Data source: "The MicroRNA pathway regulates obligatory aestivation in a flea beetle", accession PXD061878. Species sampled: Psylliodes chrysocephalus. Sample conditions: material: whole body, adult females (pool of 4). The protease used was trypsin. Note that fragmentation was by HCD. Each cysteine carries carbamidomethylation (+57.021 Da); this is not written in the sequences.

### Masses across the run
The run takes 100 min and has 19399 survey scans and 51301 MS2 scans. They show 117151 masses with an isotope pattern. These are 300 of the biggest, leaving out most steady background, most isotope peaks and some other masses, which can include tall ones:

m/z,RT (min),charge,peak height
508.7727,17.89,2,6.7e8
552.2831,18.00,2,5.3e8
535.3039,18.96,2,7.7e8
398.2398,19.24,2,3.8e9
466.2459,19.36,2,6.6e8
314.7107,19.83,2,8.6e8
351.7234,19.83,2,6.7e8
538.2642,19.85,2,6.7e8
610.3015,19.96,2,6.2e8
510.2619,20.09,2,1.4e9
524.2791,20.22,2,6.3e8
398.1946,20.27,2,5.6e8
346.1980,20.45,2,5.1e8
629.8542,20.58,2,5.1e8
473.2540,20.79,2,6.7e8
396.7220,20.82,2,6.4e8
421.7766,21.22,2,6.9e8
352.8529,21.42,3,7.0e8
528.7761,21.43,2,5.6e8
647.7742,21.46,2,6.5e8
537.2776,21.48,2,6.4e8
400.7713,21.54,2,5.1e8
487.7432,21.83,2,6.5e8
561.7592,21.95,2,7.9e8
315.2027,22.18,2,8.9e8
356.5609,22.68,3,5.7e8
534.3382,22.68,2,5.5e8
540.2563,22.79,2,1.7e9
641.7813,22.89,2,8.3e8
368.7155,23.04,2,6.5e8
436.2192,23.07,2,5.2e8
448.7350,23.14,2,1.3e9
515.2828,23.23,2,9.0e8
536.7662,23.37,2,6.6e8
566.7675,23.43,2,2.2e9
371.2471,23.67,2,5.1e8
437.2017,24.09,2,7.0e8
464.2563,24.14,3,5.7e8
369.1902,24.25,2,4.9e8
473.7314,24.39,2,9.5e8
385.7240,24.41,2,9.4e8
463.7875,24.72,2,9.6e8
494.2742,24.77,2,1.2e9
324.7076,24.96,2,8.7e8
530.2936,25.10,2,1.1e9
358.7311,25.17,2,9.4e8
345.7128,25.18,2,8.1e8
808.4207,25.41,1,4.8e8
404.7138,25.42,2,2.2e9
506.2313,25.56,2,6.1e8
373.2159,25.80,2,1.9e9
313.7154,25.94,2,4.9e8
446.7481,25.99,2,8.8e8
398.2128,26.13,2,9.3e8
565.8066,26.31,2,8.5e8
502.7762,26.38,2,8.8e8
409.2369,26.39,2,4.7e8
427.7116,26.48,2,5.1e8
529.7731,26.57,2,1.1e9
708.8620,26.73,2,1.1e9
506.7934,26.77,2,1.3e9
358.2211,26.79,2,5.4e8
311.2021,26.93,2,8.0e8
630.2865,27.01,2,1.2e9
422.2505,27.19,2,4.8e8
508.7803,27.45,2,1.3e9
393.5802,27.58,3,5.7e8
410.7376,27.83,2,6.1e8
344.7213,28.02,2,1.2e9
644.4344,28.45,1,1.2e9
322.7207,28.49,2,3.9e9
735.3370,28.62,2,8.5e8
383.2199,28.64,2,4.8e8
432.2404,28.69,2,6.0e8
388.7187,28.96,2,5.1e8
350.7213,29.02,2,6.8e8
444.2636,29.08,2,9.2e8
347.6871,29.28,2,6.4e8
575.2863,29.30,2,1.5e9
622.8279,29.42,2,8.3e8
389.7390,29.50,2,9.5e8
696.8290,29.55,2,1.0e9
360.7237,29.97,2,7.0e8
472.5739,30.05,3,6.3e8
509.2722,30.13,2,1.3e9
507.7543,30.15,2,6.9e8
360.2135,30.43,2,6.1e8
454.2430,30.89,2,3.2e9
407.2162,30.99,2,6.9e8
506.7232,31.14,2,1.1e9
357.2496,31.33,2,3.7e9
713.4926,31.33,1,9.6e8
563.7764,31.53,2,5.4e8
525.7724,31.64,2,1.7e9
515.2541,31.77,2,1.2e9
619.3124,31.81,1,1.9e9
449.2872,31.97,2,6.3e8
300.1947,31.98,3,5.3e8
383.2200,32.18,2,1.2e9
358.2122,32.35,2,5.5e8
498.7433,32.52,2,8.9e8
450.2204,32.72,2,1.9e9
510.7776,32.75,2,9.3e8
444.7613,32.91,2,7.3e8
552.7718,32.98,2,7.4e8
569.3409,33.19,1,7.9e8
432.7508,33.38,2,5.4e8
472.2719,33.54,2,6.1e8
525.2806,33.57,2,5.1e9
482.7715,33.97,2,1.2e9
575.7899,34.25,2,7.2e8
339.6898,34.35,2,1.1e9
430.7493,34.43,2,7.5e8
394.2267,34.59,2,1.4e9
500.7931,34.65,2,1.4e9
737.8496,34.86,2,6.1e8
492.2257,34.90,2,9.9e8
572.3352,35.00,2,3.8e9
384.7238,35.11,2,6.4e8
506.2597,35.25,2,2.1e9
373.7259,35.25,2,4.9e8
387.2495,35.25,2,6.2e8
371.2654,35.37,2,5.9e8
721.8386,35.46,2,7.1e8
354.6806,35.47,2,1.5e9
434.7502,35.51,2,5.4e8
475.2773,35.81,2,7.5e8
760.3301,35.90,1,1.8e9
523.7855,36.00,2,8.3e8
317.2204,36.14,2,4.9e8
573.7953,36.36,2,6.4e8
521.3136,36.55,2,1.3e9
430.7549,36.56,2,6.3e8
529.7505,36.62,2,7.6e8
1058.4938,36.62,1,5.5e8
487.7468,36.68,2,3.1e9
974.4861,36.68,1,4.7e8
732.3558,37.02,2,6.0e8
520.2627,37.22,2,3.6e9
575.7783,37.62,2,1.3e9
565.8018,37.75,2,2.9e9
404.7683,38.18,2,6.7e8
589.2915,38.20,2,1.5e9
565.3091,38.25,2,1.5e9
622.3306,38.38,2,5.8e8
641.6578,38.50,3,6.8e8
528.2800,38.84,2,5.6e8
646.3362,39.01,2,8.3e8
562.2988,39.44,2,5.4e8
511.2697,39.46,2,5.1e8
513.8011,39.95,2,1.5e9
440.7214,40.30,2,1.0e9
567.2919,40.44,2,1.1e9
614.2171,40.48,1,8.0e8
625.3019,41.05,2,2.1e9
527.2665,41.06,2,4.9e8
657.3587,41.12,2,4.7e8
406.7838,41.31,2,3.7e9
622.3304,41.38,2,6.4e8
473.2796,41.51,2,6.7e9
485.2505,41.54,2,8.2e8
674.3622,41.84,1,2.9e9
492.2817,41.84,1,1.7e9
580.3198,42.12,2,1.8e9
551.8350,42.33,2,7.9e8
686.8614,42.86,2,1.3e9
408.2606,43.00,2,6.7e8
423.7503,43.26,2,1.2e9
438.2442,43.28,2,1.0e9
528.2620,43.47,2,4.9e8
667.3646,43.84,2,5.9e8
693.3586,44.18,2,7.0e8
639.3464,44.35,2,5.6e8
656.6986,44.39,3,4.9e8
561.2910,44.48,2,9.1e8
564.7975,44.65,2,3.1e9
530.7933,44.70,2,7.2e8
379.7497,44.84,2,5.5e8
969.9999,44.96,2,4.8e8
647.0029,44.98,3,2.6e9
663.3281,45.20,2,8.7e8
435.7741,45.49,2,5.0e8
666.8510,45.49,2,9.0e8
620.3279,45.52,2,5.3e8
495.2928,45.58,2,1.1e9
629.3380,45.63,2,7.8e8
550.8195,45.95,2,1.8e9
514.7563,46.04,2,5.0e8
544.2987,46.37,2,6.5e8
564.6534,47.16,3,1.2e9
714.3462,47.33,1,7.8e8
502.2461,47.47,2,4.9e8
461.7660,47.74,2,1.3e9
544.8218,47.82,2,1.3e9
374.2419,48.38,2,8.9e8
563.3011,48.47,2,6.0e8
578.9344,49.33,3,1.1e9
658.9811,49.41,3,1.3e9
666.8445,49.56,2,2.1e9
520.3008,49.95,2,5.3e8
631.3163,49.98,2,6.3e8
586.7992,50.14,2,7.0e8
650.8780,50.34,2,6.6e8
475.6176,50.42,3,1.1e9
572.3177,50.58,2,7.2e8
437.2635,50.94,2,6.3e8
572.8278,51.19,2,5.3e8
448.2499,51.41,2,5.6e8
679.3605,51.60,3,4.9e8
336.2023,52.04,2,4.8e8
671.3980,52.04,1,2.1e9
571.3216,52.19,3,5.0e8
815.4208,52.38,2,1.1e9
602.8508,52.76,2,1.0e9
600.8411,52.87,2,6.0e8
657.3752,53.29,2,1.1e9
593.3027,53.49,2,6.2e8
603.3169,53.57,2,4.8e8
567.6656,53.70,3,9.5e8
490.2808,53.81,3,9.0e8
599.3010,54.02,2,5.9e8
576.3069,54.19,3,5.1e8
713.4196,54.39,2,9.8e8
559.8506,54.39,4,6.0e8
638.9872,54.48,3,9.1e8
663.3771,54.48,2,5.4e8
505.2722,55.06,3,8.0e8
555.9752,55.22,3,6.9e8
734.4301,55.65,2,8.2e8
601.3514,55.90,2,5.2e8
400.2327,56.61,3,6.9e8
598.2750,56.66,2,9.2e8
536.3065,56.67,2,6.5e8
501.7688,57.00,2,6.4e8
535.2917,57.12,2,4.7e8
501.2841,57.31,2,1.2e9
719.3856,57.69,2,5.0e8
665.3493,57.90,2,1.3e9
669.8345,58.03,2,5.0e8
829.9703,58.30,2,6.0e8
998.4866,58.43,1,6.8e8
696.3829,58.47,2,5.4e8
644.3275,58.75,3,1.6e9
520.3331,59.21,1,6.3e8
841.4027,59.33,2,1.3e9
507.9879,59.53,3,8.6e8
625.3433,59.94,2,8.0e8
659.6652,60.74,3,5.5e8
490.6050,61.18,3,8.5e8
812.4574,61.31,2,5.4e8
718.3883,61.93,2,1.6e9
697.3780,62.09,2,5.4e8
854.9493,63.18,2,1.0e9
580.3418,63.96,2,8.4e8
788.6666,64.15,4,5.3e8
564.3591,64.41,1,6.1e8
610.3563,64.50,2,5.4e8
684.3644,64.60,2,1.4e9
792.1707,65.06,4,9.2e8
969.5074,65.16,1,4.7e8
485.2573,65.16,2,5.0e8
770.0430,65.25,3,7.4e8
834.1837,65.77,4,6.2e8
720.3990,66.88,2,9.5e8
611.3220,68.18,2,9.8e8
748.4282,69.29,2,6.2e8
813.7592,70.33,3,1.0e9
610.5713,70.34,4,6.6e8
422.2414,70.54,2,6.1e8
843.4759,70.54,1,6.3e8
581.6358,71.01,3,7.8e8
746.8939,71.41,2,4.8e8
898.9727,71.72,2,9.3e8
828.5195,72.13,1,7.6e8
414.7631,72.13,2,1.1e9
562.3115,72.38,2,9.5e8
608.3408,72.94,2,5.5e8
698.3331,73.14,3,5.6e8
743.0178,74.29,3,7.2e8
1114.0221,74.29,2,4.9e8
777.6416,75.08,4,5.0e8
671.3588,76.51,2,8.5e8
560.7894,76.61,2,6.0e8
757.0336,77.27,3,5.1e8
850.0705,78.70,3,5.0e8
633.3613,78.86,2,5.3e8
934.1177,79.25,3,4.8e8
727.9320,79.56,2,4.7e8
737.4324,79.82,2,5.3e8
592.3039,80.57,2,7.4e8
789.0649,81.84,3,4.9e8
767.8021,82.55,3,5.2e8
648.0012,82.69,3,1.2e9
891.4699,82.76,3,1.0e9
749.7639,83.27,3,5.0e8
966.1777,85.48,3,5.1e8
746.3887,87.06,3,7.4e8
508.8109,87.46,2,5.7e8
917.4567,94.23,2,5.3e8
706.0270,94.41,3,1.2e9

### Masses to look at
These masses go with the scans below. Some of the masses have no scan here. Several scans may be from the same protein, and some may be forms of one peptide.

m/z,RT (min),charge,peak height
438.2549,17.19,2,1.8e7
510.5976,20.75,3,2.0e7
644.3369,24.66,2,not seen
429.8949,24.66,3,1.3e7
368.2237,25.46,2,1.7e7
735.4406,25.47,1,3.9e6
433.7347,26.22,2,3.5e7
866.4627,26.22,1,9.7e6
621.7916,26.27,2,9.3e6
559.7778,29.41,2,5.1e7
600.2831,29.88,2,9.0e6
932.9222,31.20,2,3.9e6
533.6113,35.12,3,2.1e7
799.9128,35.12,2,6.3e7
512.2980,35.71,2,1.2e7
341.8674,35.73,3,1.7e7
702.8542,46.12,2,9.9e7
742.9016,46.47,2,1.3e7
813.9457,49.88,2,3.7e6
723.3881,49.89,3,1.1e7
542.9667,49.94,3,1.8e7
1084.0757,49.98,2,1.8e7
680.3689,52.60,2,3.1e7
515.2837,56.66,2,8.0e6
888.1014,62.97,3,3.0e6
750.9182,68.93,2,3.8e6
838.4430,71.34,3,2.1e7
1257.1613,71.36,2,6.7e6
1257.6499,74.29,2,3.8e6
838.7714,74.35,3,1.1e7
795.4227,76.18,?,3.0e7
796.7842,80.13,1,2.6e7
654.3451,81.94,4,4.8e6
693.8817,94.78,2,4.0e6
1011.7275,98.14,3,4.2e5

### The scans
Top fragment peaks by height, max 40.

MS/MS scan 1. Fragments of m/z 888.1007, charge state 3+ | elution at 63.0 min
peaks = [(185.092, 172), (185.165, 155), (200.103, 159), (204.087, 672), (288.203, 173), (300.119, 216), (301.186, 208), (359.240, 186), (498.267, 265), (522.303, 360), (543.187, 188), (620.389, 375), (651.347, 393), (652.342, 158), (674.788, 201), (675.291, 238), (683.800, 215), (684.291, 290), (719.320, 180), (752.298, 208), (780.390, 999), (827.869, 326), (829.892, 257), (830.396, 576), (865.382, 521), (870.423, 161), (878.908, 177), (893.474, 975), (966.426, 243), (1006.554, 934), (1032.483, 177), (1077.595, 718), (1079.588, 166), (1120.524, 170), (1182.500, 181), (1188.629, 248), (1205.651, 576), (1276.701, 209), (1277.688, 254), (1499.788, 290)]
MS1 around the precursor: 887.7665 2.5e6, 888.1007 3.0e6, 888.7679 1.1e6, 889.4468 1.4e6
Marked peaks: 288.203 -> y2, 359.240 -> y3, 522.303 -> y4, 651.347 -> y5, 780.390 -> y6, 893.474 -> y7, 1006.554 -> y8, 1077.595 -> y9, 1205.651 -> y10, 1276.701 -> y11, 752.298 -> b7, 865.382 -> b8, 966.426 -> b9, 1182.500 -> b11, 827.869 -> b16(2+), 1188.629 -> y10-NH3, 683.800 -> b13-H2O(2+), 684.291 -> b13-NH3(2+), 719.320 -> b14-H2O(2+), 200.103 -> int. AQ
ID: ANHENEGITSETTAQALIEEYALR via the M+2 peak (firm)

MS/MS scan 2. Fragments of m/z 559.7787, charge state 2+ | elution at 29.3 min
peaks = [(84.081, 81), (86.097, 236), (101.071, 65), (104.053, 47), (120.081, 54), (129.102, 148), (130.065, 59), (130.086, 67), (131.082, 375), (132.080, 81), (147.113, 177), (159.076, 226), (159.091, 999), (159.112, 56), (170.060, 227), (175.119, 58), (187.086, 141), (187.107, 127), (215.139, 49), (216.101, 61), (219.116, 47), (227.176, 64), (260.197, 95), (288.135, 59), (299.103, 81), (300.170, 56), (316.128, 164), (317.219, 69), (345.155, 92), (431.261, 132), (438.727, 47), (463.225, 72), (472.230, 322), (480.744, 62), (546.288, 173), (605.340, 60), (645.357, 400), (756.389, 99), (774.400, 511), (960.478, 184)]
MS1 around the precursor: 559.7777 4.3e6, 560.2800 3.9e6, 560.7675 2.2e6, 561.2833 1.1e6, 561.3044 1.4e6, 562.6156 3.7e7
Marked peaks: 147.113 -> y1, 260.197 -> y2, 317.219 -> y3, 431.261 -> y4, 546.288 -> y5, 645.357 -> y6, 774.400 -> y7, 960.478 -> y8, 480.744 -> y8(2+), 159.076 -> b2, 345.155 -> b3, 129.102 -> y1-H2O, 130.086 -> y1-NH3, 756.389 -> y7-H2O, 472.230 -> y8-NH3(2+), 131.082 -> a2, 288.135 -> int. WE-CO, 316.128 -> int. WE, 84.081 -> immonium K-NH3, 86.097 -> immonium L/I, 159.091 -> immonium W
ID: SAWEVDNGIK (firm)

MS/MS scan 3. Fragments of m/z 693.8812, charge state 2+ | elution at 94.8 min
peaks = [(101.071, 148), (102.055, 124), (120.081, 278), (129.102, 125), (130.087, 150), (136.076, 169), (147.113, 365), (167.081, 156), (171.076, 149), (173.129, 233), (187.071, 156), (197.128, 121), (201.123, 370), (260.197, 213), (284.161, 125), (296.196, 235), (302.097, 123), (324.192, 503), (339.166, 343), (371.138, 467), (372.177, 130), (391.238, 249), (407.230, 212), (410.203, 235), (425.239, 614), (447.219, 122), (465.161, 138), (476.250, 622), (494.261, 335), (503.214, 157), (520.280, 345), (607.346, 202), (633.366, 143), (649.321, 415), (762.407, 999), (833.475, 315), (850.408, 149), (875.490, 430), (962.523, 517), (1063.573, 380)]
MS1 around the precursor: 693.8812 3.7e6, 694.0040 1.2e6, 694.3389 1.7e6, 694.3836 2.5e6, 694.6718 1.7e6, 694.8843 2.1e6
Marked peaks: 147.113 -> y1, 260.197 -> y2, 391.238 -> y3, 520.280 -> y4, 649.321 -> y5, 762.407 -> y6, 875.490 -> y7, 962.523 -> y8, 1063.573 -> y9, 324.192 -> b3, 425.239 -> b4, 129.102 -> y1-H2O, 130.087 -> y1-NH3, 407.230 -> b4-H2O, 494.261 -> b5-H2O, 607.346 -> b6-H2O, 197.128 -> a2, 296.196 -> a3, 173.129 -> int. VT-CO, 201.123 -> int. VT, 372.177 -> int. IEE, 503.214 -> int. IEEM, 101.071 -> immonium Q, 102.055 -> immonium E
ID: (pyro)-QLVTSIIEEMIK (firm)

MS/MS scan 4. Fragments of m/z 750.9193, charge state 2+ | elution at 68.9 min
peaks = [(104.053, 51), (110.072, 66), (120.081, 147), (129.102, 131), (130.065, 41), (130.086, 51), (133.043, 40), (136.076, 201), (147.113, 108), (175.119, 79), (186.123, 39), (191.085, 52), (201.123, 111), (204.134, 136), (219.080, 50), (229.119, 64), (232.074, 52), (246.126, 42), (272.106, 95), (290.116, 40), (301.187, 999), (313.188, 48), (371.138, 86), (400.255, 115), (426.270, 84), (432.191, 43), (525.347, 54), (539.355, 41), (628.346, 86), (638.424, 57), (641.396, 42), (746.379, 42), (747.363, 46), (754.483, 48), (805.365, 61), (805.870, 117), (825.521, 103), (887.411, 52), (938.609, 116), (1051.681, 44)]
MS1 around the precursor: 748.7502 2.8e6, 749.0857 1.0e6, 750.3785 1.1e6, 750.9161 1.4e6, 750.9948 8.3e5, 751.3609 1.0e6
Marked peaks: 147.113 -> y1, 204.134 -> y2, 301.187 -> y3, 400.255 -> y4, 641.396 -> y6, 754.483 -> y7, 825.521 -> y8, 938.609 -> y9, 1051.681 -> y10, 219.080 -> b2, 290.116 -> b3, 129.102 -> y1-H2O, 130.086 -> y1-NH3, 186.123 -> y2-H2O, 272.106 -> b3-H2O, 191.085 -> a2, 232.074 -> int. AC, 313.188 -> int. ALQ, 426.270 -> int. LALQ, 432.191 -> int. SACL, 104.053 -> immonium M, 133.043 -> immonium C(cam)
ID: MSACLLALQLVPGK (firm)

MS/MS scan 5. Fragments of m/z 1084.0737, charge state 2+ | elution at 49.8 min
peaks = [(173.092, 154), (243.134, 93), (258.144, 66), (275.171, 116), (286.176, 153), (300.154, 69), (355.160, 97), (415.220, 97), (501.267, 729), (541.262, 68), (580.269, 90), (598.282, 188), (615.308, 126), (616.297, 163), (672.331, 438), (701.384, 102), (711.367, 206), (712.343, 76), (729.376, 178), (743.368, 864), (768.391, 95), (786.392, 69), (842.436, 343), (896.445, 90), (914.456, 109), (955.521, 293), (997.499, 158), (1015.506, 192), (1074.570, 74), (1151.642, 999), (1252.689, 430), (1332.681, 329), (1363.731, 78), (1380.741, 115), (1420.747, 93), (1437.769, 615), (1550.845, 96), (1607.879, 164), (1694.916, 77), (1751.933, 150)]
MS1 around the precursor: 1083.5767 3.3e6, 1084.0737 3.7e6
Marked peaks: 275.171 -> y2, 501.267 -> y4, 615.308 -> y5, 672.331 -> y6, 743.368 -> y7, 842.436 -> y8, 955.521 -> y9, 1151.642 -> y11, 1252.689 -> y12, 1380.741 -> y13, 1437.769 -> y14, 1550.845 -> y15, 1607.879 -> y16, 1694.916 -> y17, 1751.933 -> y18, 173.092 -> b2, 286.176 -> b3, 415.220 -> b4, 616.297 -> b7, 729.376 -> b8, 786.392 -> b9, 914.456 -> b10, 1015.506 -> b11, 258.144 -> y2-NH3, 1363.731 -> y13-NH3, 1420.747 -> y14-NH3, 541.262 -> b6-H2O, 598.282 -> b7-H2O, 711.367 -> b8-H2O, 768.391 -> b9-H2O, 896.445 -> b10-H2O, 997.499 -> b11-H2O, 701.384 -> a8, 1074.570 -> prec-H2O(2+), 243.134 -> int. LE, 300.154 -> int. LEG, 355.160 -> int. PEQ
ID: TALEGSGLGQTPVLVAGNPEQK via the M+1 peak (firm)

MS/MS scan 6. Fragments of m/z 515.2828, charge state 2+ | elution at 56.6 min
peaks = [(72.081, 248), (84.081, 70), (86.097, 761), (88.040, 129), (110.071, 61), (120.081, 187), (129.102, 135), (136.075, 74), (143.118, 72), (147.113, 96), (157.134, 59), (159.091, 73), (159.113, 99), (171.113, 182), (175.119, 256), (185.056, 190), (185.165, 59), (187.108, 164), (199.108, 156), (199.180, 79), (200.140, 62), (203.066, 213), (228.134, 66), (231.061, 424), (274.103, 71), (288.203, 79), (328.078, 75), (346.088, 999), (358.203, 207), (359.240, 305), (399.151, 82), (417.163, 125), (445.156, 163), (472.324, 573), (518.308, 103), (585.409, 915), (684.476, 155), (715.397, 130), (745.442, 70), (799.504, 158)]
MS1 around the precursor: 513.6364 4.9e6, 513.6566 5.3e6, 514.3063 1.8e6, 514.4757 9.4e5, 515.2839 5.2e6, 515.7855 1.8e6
Marked peaks: 175.119 -> y1, 288.203 -> y2, 359.240 -> y3, 472.324 -> y4, 585.409 -> y5, 684.476 -> y6, 799.504 -> y7, 231.061 -> b2, 346.088 -> b3, 445.156 -> b4, 328.078 -> b3-H2O, 88.040 -> a1, 203.066 -> a2, 417.163 -> a4, 72.081 -> immonium V, 86.097 -> immonium L/I
ID: DDDVLIALR (firm)

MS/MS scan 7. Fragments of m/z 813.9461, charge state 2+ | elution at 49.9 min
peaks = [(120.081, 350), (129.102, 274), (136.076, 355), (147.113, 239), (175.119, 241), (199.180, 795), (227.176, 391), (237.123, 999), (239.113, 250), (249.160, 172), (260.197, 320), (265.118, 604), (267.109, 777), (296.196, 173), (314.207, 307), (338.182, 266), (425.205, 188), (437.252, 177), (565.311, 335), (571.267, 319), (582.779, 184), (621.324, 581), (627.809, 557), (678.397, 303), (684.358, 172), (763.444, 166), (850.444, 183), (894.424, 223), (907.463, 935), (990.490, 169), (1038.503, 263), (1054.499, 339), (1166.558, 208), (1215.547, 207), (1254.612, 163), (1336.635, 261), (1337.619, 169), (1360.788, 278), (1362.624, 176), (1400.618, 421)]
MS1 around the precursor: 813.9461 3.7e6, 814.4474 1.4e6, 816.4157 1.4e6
Marked peaks: 147.113 -> y1, 260.197 -> y2, 1360.788 -> y11, 267.109 -> b2, 571.267 -> b9(2+), 1254.612 -> b10, 627.809 -> b10(2+), 684.358 -> b11(2+), 129.102 -> y1-H2O, 239.113 -> a2, 120.081 -> immonium F
ID: HEKNENFLELLIK (good)

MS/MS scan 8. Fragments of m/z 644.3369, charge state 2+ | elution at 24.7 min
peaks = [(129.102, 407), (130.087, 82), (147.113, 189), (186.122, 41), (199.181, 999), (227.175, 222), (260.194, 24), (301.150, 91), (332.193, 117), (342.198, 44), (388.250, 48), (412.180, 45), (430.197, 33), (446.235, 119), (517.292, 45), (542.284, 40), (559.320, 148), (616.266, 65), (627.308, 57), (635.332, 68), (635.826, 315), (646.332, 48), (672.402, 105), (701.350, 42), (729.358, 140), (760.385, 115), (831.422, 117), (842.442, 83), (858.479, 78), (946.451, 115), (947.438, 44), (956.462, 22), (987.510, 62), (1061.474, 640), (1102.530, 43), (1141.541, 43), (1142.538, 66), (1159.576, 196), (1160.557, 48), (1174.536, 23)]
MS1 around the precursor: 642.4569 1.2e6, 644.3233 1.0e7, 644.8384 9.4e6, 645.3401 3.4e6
Marked peaks: 147.113 -> y1, 332.193 -> y3, 446.235 -> y4, 559.320 -> y5, 672.402 -> y6, 858.479 -> y7, 987.510 -> y8, 1159.576 -> y10, 186.122 -> b2, 301.150 -> b3, 430.197 -> b4, 616.266 -> b5, 729.358 -> b6, 842.442 -> b7, 129.102 -> y1-H2O, 130.087 -> y1-NH3, 542.284 -> y5-NH3, 1142.538 -> y10-NH3, 412.180 -> b4-H2O, 635.332 -> prec-H2O(2+), 635.826 -> prec-NH3(2+)
ID: KGDEWILNGQK (firm)
Probably co-isolated: LIDDANEEQLK, 2+, precursor 644.33. Ions: 227.175 -> b2, 260.194 -> y2, 760.385 -> y6, 831.422 -> y7, 946.451 -> y8, 1061.474 -> y9, 1141.541 -> b10

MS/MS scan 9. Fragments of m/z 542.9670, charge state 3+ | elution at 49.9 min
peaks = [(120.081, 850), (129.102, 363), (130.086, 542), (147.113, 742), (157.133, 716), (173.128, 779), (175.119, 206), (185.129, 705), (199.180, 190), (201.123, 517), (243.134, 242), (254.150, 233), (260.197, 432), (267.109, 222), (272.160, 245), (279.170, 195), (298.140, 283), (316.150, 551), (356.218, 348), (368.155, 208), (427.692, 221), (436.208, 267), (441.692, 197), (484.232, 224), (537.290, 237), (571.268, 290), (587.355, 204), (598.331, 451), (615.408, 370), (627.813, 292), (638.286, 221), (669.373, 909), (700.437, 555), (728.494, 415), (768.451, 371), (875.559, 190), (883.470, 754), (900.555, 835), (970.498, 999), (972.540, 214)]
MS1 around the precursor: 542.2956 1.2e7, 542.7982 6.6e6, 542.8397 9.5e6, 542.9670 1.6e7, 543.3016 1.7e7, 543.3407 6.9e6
Same neutral mass as scan 7, at another charge and at about the same time. Shared peaks include scan 7's b2, b9(2+), b10(2+), y1 and y2.
Marked peaks: 147.113 -> y1, 260.197 -> y2, 615.408 -> y5, 728.494 -> y6, 875.559 -> y7, 267.109 -> b2, 638.286 -> b5, 571.268 -> b9(2+), 627.813 -> b10(2+), 129.102 -> y1-H2O, 130.086 -> y1-NH3, 368.155 -> b6-NH3(2+), 441.692 -> b7-NH3(2+), 537.290 -> prec-NH3(3+), 356.218 -> int. LEL, 120.081 -> immonium F
ID: HEKNENFLELLIK (firm)
Probably co-isolated: IASILNNLVK, 2+, precursor 542.84. Ions: 185.129 -> b2, 272.160 -> b3, 587.355 -> y5, 700.437 -> y6, 900.555 -> y8

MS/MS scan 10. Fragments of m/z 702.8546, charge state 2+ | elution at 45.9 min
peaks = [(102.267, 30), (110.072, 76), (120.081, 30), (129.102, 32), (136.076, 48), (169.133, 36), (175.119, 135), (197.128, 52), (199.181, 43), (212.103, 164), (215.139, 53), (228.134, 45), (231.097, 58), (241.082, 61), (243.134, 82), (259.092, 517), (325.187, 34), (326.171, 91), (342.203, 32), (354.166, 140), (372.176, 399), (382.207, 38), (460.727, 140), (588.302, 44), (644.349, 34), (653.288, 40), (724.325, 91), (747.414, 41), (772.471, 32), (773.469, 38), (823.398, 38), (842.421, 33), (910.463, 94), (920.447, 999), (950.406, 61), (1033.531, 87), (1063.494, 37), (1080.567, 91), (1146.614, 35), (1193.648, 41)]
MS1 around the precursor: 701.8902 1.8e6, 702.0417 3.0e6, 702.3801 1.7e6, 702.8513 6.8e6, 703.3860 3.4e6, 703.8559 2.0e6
Marked peaks: 175.119 -> y1, 653.288 -> y5, 724.325 -> y6, 823.398 -> y7, 920.447 -> y8, 460.727 -> y8(2+), 1033.531 -> y9, 1146.614 -> y10, 259.092 -> b2, 372.176 -> b3, 241.082 -> b2-H2O, 354.166 -> b3-H2O, 231.097 -> a2, 169.133 -> int. PV-CO, 197.128 -> int. PV, 215.139 -> int. EI-CO, 243.134 -> int. EI, 136.076 -> immonium Y
ID: EEIIPVAAEYDR (firm)

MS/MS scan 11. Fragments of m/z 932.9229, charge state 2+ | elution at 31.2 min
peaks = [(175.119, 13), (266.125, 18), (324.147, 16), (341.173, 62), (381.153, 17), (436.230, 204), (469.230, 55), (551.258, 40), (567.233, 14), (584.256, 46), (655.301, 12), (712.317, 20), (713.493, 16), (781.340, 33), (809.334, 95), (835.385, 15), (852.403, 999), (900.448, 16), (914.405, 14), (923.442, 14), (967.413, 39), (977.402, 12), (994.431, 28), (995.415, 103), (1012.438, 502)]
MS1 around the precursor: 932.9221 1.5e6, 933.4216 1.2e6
Marked peaks: none made
ID: unidentified

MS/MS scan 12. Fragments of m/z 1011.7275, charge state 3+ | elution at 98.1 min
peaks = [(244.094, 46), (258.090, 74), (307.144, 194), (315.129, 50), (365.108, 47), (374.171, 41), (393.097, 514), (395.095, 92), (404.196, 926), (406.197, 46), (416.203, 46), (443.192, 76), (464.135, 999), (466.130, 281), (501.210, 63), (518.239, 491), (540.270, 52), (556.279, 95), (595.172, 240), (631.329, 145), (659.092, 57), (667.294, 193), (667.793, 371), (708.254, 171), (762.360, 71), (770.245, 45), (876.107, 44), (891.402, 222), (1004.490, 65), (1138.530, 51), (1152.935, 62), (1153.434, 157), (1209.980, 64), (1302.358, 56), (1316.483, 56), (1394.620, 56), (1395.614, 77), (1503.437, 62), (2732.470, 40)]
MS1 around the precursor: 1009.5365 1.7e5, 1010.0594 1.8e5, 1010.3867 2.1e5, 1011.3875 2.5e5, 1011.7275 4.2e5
Marked peaks: none made
ID: not identified

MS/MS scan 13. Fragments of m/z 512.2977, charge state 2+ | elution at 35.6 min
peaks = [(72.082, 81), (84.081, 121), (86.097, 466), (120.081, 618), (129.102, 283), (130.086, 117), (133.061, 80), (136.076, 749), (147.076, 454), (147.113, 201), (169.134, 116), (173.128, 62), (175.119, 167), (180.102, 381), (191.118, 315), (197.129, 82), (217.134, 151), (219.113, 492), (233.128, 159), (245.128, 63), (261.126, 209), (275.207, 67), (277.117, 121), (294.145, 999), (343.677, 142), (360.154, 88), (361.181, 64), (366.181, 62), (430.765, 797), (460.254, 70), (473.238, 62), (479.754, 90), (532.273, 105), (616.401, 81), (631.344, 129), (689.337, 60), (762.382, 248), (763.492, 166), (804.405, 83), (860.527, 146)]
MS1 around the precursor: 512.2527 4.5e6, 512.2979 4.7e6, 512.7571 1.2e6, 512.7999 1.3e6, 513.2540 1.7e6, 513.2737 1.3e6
Marked peaks: 147.113 -> y1, 275.207 -> y2, 616.401 -> y5, 860.527 -> y7, 430.765 -> y7(2+), 261.126 -> b2, 129.102 -> y1-H2O, 130.086 -> y1-NH3, 233.128 -> a2, 217.134 -> int. PF-CO, 245.128 -> int. PF, 360.154 -> int. PFD, 473.238 -> int. PFDI, 84.081 -> immonium K-NH3, 86.097 -> immonium L/I, 120.081 -> immonium F, 136.076 -> immonium Y
ID: YPFDILKK (firm)

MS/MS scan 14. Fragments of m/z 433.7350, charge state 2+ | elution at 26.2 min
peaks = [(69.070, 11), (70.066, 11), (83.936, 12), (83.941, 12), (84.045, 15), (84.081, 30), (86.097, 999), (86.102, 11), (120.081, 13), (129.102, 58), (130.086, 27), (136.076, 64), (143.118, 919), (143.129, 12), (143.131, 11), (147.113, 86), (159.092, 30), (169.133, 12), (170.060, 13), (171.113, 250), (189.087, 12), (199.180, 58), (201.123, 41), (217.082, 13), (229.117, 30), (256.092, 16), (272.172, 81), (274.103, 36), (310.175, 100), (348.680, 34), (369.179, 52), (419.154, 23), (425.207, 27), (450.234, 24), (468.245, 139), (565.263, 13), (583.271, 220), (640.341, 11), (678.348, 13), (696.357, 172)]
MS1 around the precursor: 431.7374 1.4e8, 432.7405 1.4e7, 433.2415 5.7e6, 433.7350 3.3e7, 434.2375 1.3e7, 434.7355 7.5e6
Marked peaks: 147.113 -> y1, 310.175 -> y2, 468.245 -> y4, 583.271 -> y5, 696.357 -> y6, 348.680 -> y6(2+), 171.113 -> b2, 129.102 -> y1-H2O, 130.086 -> y1-NH3, 450.234 -> y4-H2O, 565.263 -> y5-H2O, 678.348 -> y6-H2O, 143.118 -> a2, 201.123 -> int. ID-CO, 229.117 -> int. ID, 256.092 -> int. DGT-H2O, 274.103 -> int. DGT, 84.081 -> immonium K-NH3, 86.097 -> immonium L/I, 136.076 -> immonium Y
ID: GLIDGTYK (firm)

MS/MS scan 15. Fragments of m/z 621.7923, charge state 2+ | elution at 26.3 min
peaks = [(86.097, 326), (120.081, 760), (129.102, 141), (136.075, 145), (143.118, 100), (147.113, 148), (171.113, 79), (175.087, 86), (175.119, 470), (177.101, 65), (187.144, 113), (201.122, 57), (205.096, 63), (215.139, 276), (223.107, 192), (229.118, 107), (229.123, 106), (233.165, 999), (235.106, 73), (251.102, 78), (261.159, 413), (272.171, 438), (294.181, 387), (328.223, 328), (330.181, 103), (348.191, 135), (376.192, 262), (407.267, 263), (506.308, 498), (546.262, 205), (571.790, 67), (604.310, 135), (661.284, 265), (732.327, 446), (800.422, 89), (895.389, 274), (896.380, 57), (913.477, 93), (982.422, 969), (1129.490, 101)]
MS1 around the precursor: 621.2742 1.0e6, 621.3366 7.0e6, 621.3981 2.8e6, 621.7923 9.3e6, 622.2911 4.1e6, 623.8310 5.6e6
Marked peaks: 175.119 -> y1, 546.262 -> y4, 661.284 -> y5, 732.327 -> y6, 895.389 -> y7, 982.422 -> y8, 1129.490 -> y9, 261.159 -> b2, 348.191 -> b3, 330.181 -> b3-H2O, 233.165 -> a2, 223.107 -> int. SY-CO, 235.106 -> int. FS, 251.102 -> int. SY, 86.097 -> immonium L/I, 120.081 -> immonium F, 136.075 -> immonium Y
ID: LFSYADQQDR (firm)

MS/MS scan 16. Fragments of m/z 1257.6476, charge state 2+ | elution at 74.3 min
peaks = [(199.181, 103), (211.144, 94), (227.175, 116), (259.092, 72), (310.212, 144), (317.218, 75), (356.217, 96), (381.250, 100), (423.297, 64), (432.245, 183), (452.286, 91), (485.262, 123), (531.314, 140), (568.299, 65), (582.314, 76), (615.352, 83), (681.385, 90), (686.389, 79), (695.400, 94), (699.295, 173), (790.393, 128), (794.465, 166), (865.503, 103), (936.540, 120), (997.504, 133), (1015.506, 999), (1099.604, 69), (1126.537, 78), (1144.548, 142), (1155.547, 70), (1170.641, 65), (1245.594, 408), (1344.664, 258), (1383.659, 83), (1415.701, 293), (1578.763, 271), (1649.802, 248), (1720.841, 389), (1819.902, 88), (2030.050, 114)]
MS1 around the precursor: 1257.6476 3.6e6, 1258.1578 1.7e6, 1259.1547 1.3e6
Marked peaks: 317.218 -> y3, 432.245 -> y4, 531.314 -> y5, 790.393 -> y8, 1015.506 -> y11, 1144.548 -> y12, 1245.594 -> y13, 1344.664 -> y14, 1415.701 -> y15, 1578.763 -> y16, 1649.802 -> y17, 1720.841 -> y18, 1819.902 -> y19, 2030.050 -> y21, 227.175 -> b2, 356.217 -> b3, 485.262 -> b4, 582.314 -> b5, 695.400 -> b6, 794.465 -> b7, 865.503 -> b8, 936.540 -> b9, 1099.604 -> b10, 1170.641 -> b11, 997.504 -> y11-H2O, 1126.537 -> y12-H2O, 199.181 -> a2, 211.144 -> int. PL, 259.092 -> int. EE, 310.212 -> int. PLV, 381.250 -> int. PLVA, 452.286 -> int. PLVAA, 615.352 -> int. PLVAAY
ID: LIEEPLVAAYAVTEPGAGSDVN(deam)GLK (firm)

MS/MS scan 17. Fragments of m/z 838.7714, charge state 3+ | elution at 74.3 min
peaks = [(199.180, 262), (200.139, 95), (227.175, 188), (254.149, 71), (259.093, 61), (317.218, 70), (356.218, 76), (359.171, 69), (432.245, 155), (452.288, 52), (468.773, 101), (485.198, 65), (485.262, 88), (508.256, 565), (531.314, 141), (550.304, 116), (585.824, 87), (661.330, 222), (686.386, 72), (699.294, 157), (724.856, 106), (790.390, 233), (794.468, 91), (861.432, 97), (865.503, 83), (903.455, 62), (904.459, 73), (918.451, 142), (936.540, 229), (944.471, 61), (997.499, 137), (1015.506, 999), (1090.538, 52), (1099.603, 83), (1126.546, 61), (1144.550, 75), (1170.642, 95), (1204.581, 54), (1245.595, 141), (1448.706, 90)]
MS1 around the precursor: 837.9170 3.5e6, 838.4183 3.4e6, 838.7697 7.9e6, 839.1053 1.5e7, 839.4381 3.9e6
The same neutral mass as scan 16, in a different charge state and at about the same time. Shared peaks include that scan's b11, y3, y4, y5, y8, y11, y12 and y13.
Marked peaks: 317.218 -> y3, 432.245 -> y4, 531.314 -> y5, 790.390 -> y8, 861.432 -> y9, 918.451 -> y10, 1015.506 -> y11, 508.256 -> y11(2+), 1144.550 -> y12, 1245.595 -> y13, 227.175 -> b2, 356.218 -> b3, 485.262 -> b4, 794.468 -> b7, 865.503 -> b8, 936.540 -> b9, 1099.603 -> b10, 1170.642 -> b11, 997.499 -> y11-H2O, 1126.546 -> y12-H2O, 199.180 -> a2, 259.093 -> int. EE, 452.288 -> int. PLVAA, 485.198 -> int. PGAGSD
ID: LIEEPLVAAYAVTEPGAGSDVN(deam)GLK (firm)

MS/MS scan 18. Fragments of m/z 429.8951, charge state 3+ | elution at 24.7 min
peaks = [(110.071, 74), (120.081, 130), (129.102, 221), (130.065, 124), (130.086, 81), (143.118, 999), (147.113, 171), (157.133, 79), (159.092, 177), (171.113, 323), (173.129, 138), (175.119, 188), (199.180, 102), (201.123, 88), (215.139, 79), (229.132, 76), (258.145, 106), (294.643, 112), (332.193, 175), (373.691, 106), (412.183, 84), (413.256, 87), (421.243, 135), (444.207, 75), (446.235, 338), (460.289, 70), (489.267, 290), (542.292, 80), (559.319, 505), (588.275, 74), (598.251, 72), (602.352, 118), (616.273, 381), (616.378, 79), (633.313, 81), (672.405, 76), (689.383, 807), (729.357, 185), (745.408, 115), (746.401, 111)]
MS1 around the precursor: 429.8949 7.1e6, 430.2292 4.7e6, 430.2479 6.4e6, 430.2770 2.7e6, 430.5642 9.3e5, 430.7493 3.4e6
Same neutral mass as scan 8, at another charge and at about the same time. The peaks in common include that scan's b5, b6, y1, y3, y4, y5 and y6.
Marked peaks: 147.113 -> y1, 332.193 -> y3, 446.235 -> y4, 559.319 -> y5, 672.405 -> y6, 616.273 -> b5, 729.357 -> b6, 129.102 -> y1-H2O, 130.086 -> y1-NH3, 258.145 -> y2-NH3, 542.292 -> y5-NH3, 412.183 -> b4-H2O, 588.275 -> a5, 413.256 -> int. WIL, 159.092 -> immonium W
ID: KGDEWILNGQK (firm)

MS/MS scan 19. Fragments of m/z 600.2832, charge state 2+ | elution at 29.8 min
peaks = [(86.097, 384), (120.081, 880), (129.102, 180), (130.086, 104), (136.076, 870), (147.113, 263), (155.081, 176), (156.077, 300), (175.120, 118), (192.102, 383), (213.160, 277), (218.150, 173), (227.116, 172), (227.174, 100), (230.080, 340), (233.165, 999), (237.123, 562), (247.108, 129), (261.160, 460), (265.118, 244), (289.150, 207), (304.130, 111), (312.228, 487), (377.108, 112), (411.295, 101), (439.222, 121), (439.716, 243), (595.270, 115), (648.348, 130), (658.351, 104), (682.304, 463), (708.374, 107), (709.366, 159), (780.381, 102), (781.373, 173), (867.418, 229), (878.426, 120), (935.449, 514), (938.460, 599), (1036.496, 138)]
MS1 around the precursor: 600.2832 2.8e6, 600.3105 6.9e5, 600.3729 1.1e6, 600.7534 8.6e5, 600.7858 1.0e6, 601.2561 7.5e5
Marked peaks: 147.113 -> y1, 218.150 -> y2, 595.270 -> y5, 682.304 -> y6, 781.373 -> y7, 878.426 -> y8, 439.716 -> y8(2+), 935.449 -> y9, 1036.496 -> y10, 265.118 -> b2, 129.102 -> y1-H2O, 130.086 -> y1-NH3, 247.108 -> b2-H2O, 304.130 -> b3-H2O, 237.123 -> a2, 155.081 -> int. GP, 120.081 -> immonium F, 136.076 -> immonium Y
ID: YTGPVSFDDAK (firm)

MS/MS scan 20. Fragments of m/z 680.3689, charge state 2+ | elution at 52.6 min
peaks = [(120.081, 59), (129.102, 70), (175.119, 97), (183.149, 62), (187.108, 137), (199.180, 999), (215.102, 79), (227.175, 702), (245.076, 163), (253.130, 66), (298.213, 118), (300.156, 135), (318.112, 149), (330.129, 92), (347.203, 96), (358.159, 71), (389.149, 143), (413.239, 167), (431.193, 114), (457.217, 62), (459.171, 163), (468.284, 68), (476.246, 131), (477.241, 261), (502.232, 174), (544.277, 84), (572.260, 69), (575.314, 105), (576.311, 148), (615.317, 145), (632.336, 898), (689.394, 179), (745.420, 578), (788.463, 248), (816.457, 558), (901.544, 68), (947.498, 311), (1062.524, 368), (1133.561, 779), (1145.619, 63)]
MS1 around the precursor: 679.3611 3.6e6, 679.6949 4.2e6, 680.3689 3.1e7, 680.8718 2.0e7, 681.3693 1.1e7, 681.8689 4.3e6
Marked peaks: 175.119 -> y1, 347.203 -> y3, 476.246 -> y4, 575.314 -> y5, 632.336 -> y6, 745.420 -> y7, 816.457 -> y8, 947.498 -> y9, 1062.524 -> y10, 1133.561 -> y11, 227.175 -> b2, 298.213 -> b3, 413.239 -> b4, 544.277 -> b5, 615.317 -> b6, 199.180 -> a2, 300.156 -> int. LAD, 318.112 -> int. ADM, 389.149 -> int. ADMA, 431.193 -> int. LADM
ID: LLADMAIGVETAR (firm)

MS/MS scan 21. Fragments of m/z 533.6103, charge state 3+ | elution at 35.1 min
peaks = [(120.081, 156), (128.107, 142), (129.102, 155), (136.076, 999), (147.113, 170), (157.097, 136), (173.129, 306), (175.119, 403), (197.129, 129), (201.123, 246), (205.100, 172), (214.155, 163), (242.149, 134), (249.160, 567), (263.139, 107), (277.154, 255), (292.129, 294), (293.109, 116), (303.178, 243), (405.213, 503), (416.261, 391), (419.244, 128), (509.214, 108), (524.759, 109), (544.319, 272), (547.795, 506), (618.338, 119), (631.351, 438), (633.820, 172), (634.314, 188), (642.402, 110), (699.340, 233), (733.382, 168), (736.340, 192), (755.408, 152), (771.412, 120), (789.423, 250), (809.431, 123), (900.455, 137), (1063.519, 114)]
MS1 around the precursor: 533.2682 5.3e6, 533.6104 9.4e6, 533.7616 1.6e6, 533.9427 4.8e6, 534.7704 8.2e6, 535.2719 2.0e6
Marked peaks: 175.119 -> y1, 303.178 -> y2, 416.261 -> y3, 544.319 -> y4, 631.351 -> y5, 789.423 -> y7, 277.154 -> b2, 405.213 -> b3, 771.412 -> y7-H2O, 900.455 -> y8-H2O, 1063.519 -> y9-H2O, 249.160 -> a2, 214.155 -> int. QI-CO, 242.149 -> int. QI, 292.129 -> int. YQ, 136.076 -> immonium Y
ID: IYQIYEGTSQIQR (firm)

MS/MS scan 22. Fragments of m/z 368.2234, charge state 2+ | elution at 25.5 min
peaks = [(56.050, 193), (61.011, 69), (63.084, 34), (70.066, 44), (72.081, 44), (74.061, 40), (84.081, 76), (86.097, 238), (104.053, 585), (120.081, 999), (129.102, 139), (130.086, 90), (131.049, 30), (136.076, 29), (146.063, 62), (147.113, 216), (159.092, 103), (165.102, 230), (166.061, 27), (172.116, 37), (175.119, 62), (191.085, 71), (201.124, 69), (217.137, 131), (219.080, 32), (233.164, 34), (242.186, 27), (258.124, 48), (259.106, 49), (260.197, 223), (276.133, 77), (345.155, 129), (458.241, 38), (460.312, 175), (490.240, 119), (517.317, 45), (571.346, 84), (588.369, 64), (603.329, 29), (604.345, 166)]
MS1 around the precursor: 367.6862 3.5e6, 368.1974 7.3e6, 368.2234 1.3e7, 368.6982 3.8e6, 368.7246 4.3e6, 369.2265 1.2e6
Marked peaks: 147.113 -> y1, 260.197 -> y2, 460.312 -> y4, 588.369 -> y6, 276.133 -> b3, 129.102 -> y1-H2O, 130.086 -> y1-NH3, 242.186 -> y2-H2O, 571.346 -> y6-NH3, 258.124 -> b3-H2O, 345.155 -> b4-H2O, 458.241 -> b5-H2O, 201.124 -> int. SI, 84.081 -> immonium K-NH3, 86.097 -> immonium L/I, 120.081 -> immonium F
ID: FAGSILK (good)

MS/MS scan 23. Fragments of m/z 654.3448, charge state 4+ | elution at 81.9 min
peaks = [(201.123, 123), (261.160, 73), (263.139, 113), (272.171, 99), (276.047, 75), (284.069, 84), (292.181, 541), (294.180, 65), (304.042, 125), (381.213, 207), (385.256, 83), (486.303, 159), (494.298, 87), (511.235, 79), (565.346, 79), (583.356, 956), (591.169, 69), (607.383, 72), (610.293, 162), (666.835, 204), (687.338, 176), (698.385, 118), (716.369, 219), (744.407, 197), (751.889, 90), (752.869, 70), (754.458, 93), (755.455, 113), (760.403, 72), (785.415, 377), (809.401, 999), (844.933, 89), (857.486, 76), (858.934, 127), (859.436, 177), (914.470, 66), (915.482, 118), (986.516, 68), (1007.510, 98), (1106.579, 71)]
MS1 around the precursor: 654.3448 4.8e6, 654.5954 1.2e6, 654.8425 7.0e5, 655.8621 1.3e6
Marked peaks: 272.171 -> y2, 385.256 -> y3, 486.303 -> y4, 583.356 -> y5, 292.181 -> y5(2+), 698.385 -> y6, 785.415 -> y7, 511.235 -> b4, 610.293 -> b10(2+), 666.835 -> b11(2+), 716.369 -> b12(2+), 751.889 -> b13(2+), 809.401 -> b14(2+), 858.934 -> b15(2+), 915.482 -> b16(2+), 565.346 -> y5-H2O, 1007.510 -> b18-H2O(2+), 201.123 -> int. IS, 859.436 -> b15(2+)+i
ID: IMHEIDELTHIVADVISDPTLPR (firm)

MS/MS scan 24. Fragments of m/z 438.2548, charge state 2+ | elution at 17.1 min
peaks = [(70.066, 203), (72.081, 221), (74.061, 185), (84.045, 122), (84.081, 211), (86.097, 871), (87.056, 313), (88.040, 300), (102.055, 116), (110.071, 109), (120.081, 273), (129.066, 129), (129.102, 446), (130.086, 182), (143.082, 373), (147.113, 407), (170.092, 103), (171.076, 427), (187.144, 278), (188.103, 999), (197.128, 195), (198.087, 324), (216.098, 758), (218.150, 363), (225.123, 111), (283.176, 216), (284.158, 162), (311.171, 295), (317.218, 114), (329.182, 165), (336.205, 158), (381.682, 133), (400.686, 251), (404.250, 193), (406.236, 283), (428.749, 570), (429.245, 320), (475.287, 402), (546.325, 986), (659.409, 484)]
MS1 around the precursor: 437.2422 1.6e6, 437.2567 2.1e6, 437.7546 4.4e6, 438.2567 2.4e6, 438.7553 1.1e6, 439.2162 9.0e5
Marked peaks: 147.113 -> y1, 218.150 -> y2, 317.218 -> y3, 404.250 -> y4, 475.287 -> y5, 546.325 -> y6, 659.409 -> y7, 216.098 -> b2, 329.182 -> b3, 129.102 -> y1-H2O, 130.086 -> y1-NH3, 198.087 -> b2-H2O, 311.171 -> b3-H2O, 87.056 -> a1, 188.103 -> a2, 428.749 -> prec-H2O(2+), 143.082 -> int. AA, 72.081 -> immonium V, 74.061 -> immonium T, 84.081 -> immonium K-NH3, 86.097 -> immonium L/I
ID: NTLAASVAK via the M+1 peak (firm)

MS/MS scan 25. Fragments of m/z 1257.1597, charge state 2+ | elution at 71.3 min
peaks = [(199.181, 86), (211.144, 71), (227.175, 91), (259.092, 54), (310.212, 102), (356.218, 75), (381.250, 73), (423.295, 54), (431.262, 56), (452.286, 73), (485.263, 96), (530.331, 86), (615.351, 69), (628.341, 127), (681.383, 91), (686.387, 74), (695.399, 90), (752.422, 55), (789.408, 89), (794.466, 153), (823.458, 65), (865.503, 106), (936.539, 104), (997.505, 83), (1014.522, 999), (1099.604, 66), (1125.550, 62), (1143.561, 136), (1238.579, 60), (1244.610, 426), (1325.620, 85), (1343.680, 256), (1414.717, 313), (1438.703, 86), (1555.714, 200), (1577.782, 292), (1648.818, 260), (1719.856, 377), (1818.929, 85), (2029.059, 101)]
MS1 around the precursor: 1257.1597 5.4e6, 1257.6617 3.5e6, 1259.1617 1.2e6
Against scan 16, the neutral mass is about 0.98 Da lighter. The peaks in common include scan 16's b2, b3, b4, b6, b7, b8, b9 and b10. Moved by the same mass: that scan's y4 to 431.262, y5 to 530.331, y8 to 789.408, y11 to 1014.522, y12 to 1143.561.
Marked peaks: 431.262 -> y4, 530.331 -> y5, 789.408 -> y8, 1014.522 -> y11, 1143.561 -> y12, 1244.610 -> y13, 1343.680 -> y14, 1414.717 -> y15, 1577.782 -> y16, 1648.818 -> y17, 1719.856 -> y18, 1818.929 -> y19, 2029.059 -> y21, 227.175 -> b2, 356.218 -> b3, 485.263 -> b4, 695.399 -> b6, 794.466 -> b7, 865.503 -> b8, 936.539 -> b9, 1099.604 -> b10, 1125.550 -> y12-H2O, 199.181 -> a2, 211.144 -> int. PL, 259.092 -> int. EE, 310.212 -> int. PLV, 381.250 -> int. PLVA, 452.286 -> int. PLVAA, 615.351 -> int. PLVAAY
ID: LIEEPLVAAYAVTEPGAGSDVNGLK (firm)

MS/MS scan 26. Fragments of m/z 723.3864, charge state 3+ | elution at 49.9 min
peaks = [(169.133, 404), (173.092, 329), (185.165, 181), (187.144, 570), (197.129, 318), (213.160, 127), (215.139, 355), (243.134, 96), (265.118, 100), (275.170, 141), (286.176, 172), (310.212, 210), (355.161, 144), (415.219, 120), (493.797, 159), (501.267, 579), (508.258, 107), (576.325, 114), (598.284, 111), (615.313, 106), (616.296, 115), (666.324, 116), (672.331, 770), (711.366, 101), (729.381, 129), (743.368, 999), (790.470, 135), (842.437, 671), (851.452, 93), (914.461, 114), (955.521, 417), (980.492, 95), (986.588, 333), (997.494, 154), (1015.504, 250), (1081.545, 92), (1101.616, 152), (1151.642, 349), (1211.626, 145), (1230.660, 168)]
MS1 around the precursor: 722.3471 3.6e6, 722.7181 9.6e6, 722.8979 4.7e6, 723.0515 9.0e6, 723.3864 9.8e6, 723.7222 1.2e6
Marked peaks: 275.170 -> y2, 501.267 -> y4, 615.313 -> y5, 672.331 -> y6, 743.368 -> y7, 842.437 -> y8, 955.521 -> y9, 1151.642 -> y11, 576.325 -> y11(2+), 173.092 -> b2, 286.176 -> b3, 415.219 -> b4, 616.296 -> b7, 729.381 -> b8, 914.461 -> b10, 1015.504 -> b11, 1211.626 -> b13, 598.284 -> b7-H2O, 711.366 -> b8-H2O, 997.494 -> b11-H2O, 169.133 -> int. PV-CO, 185.165 -> int. VL-CO, 197.129 -> int. PV, 213.160 -> int. VL, 215.139 -> int. LE-CO, 243.134 -> int. LE, 310.212 -> int. PVL, 355.161 -> int. PEQ
ID: TALEGSGLGQTPVLVAGNPEQK via the M+2 peak (firm)

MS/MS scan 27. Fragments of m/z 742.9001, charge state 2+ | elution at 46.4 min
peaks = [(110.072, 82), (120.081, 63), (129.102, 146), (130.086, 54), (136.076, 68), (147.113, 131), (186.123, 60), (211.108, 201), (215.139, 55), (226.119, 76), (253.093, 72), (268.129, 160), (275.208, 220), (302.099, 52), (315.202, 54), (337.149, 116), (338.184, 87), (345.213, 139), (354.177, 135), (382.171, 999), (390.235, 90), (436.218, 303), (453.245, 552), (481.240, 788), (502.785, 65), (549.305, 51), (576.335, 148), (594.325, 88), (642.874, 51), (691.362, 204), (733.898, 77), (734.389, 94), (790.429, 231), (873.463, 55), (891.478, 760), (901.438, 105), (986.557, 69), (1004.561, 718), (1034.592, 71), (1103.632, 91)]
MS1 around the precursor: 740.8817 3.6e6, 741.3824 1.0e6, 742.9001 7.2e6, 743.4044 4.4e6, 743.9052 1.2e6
Marked peaks: 147.113 -> y1, 275.208 -> y2, 390.235 -> y3, 576.335 -> y5, 691.362 -> y6, 790.429 -> y7, 891.478 -> y8, 1004.561 -> y9, 502.785 -> y9(2+), 1103.632 -> y10, 211.108 -> b2, 268.129 -> b3, 382.171 -> b4, 481.240 -> b5, 594.325 -> b6, 129.102 -> y1-H2O, 130.086 -> y1-NH3, 873.463 -> y8-H2O, 986.557 -> y9-H2O, 354.177 -> a4, 453.245 -> a5, 733.898 -> prec-H2O(2+), 734.389 -> prec-NH3(2+), 215.139 -> int. LT
ID: LN(-nh3)GNVLTVDSVDKK (fair)

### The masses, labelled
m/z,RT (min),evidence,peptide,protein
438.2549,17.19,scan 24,NTLAASVAK via the M+1 peak,"Medium-chain specific acyl-CoA dehydrogenase, mitochondrial (A0A9P0G9H5)"
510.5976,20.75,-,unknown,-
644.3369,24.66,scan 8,KGDEWILNGQK,"Medium-chain specific acyl-CoA dehydrogenase, mitochondrial (A0A9P0G9H5)"
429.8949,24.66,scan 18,KGDEWILNGQK,"Medium-chain specific acyl-CoA dehydrogenase, mitochondrial (A0A9P0G9H5)"
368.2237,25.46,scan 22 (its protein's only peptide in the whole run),FAGSILK,poly(ADP-ribose) glycohydrolase (A0A9P0CJJ8) (rests on one peptide)
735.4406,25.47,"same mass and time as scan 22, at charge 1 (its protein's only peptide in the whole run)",FAGSILK,poly(ADP-ribose) glycohydrolase (A0A9P0CJJ8) (rests on one peptide)
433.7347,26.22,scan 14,GLIDGTYK,Uncharacterized protein (A0A9P0G9R7)
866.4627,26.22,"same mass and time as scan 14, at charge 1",GLIDGTYK,Uncharacterized protein (A0A9P0G9R7)
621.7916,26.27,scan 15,LFSYADQQDR,Vacuolar protein sorting-associated protein VTA1-like protein (A0A9P0CR36)
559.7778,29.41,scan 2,SAWEVDNGIK,"Medium-chain specific acyl-CoA dehydrogenase, mitochondrial (A0A9P0G9H5)"
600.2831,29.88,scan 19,YTGPVSFDDAK,Vacuolar protein sorting-associated protein VTA1-like protein (A0A9P0CR36)
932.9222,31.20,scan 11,unknown,-
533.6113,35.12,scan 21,IYQIYEGTSQIQR,"Medium-chain specific acyl-CoA dehydrogenase, mitochondrial (A0A9P0G9H5)"
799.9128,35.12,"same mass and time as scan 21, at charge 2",IYQIYEGTSQIQR,"Medium-chain specific acyl-CoA dehydrogenase, mitochondrial (A0A9P0G9H5)"
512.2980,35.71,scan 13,YPFDILKK,"Medium-chain specific acyl-CoA dehydrogenase, mitochondrial (A0A9P0G9H5)"
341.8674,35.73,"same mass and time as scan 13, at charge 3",YPFDILKK,"Medium-chain specific acyl-CoA dehydrogenase, mitochondrial (A0A9P0G9H5)"
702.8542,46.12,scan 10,EEIIPVAAEYDR,"Medium-chain specific acyl-CoA dehydrogenase, mitochondrial (A0A9P0G9H5)"
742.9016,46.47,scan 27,LN(-nh3)GNVLTVDSVDKK (uncertain),"Uncharacterized protein (A0A9P0G9R7), if the peptide is right"
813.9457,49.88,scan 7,HEKNENFLELLIK,Uncharacterized protein (A0A9P0G9R7)
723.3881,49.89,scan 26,TALEGSGLGQTPVLVAGNPEQK via the M+2 peak,"Medium-chain specific acyl-CoA dehydrogenase, mitochondrial (A0A9P0G9H5)"
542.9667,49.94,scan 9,HEKNENFLELLIK,Uncharacterized protein (A0A9P0G9R7)
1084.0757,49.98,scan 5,TALEGSGLGQTPVLVAGNPEQK via the M+1 peak,"Medium-chain specific acyl-CoA dehydrogenase, mitochondrial (A0A9P0G9H5)"
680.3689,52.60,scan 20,LLADMAIGVETAR,"Medium-chain specific acyl-CoA dehydrogenase, mitochondrial (A0A9P0G9H5)"
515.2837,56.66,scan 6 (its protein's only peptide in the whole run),DDDVLIALR,Integrin alpha-2 domain-containing protein (A0A9P0CIW9) (rests on one peptide)
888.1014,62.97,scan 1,ANHENEGITSETTAQALIEEYALR via the M+2 peak,Vacuolar protein sorting-associated protein VTA1-like protein (A0A9P0CR36)
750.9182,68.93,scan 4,MSACLLALQLVPGK,Vacuolar protein sorting-associated protein VTA1-like protein (A0A9P0CR36)
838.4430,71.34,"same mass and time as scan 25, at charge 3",LIEEPLVAAYAVTEPGAGSDVNGLK,"Medium-chain specific acyl-CoA dehydrogenase, mitochondrial (A0A9P0G9H5)"
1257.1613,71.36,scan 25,LIEEPLVAAYAVTEPGAGSDVNGLK,"Medium-chain specific acyl-CoA dehydrogenase, mitochondrial (A0A9P0G9H5)"
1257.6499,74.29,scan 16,LIEEPLVAAYAVTEPGAGSDVN(deam)GLK,"Medium-chain specific acyl-CoA dehydrogenase, mitochondrial (A0A9P0G9H5)"
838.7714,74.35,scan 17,LIEEPLVAAYAVTEPGAGSDVN(deam)GLK,"Medium-chain specific acyl-CoA dehydrogenase, mitochondrial (A0A9P0G9H5)"
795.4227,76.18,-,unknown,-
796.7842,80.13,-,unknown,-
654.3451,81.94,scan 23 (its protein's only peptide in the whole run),IMHEIDELTHIVADVISDPTLPR,DNA-directed RNA polymerase subunit (A0A9P0D6L7) (rests on one peptide)
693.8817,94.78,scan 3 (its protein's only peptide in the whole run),(pyro)-QLVTSIIEEMIK,Double-strand break repair protein (A0A9P0CH36) (rests on one peptide)
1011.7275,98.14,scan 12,unknown,-

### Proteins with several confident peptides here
- Scans 1, 4, 15 and 19: 4 peptides of Vacuolar protein sorting-associated protein VTA1-like protein (PSYICH_LOCUS6112, A0A9P0CR36). These scans cover residues 37-50, 72-105 and 195-205 of its 337 residues.
- Scans 2, 5, 8, 10, 13, 16, 17, 18, 20, 21, 24, 25 and 26: 9 peptides of Medium-chain specific acyl-CoA dehydrogenase, mitochondrial (PSYICH_LOCUS7886, A0A9P0G9H5). These scans cover residues 56-67, 71-78, 119-140, 147-171, 177-187, 320-332, 338-356 and 394-406 of its 421 residues.
- Scans 7, 9 and 14: 2 peptides of Uncharacterized protein (PSYICH_LOCUS3426, A0A9P0G9R7). These scans cover residues 2-22 of its 133 residues. Scan 27 may belong here too.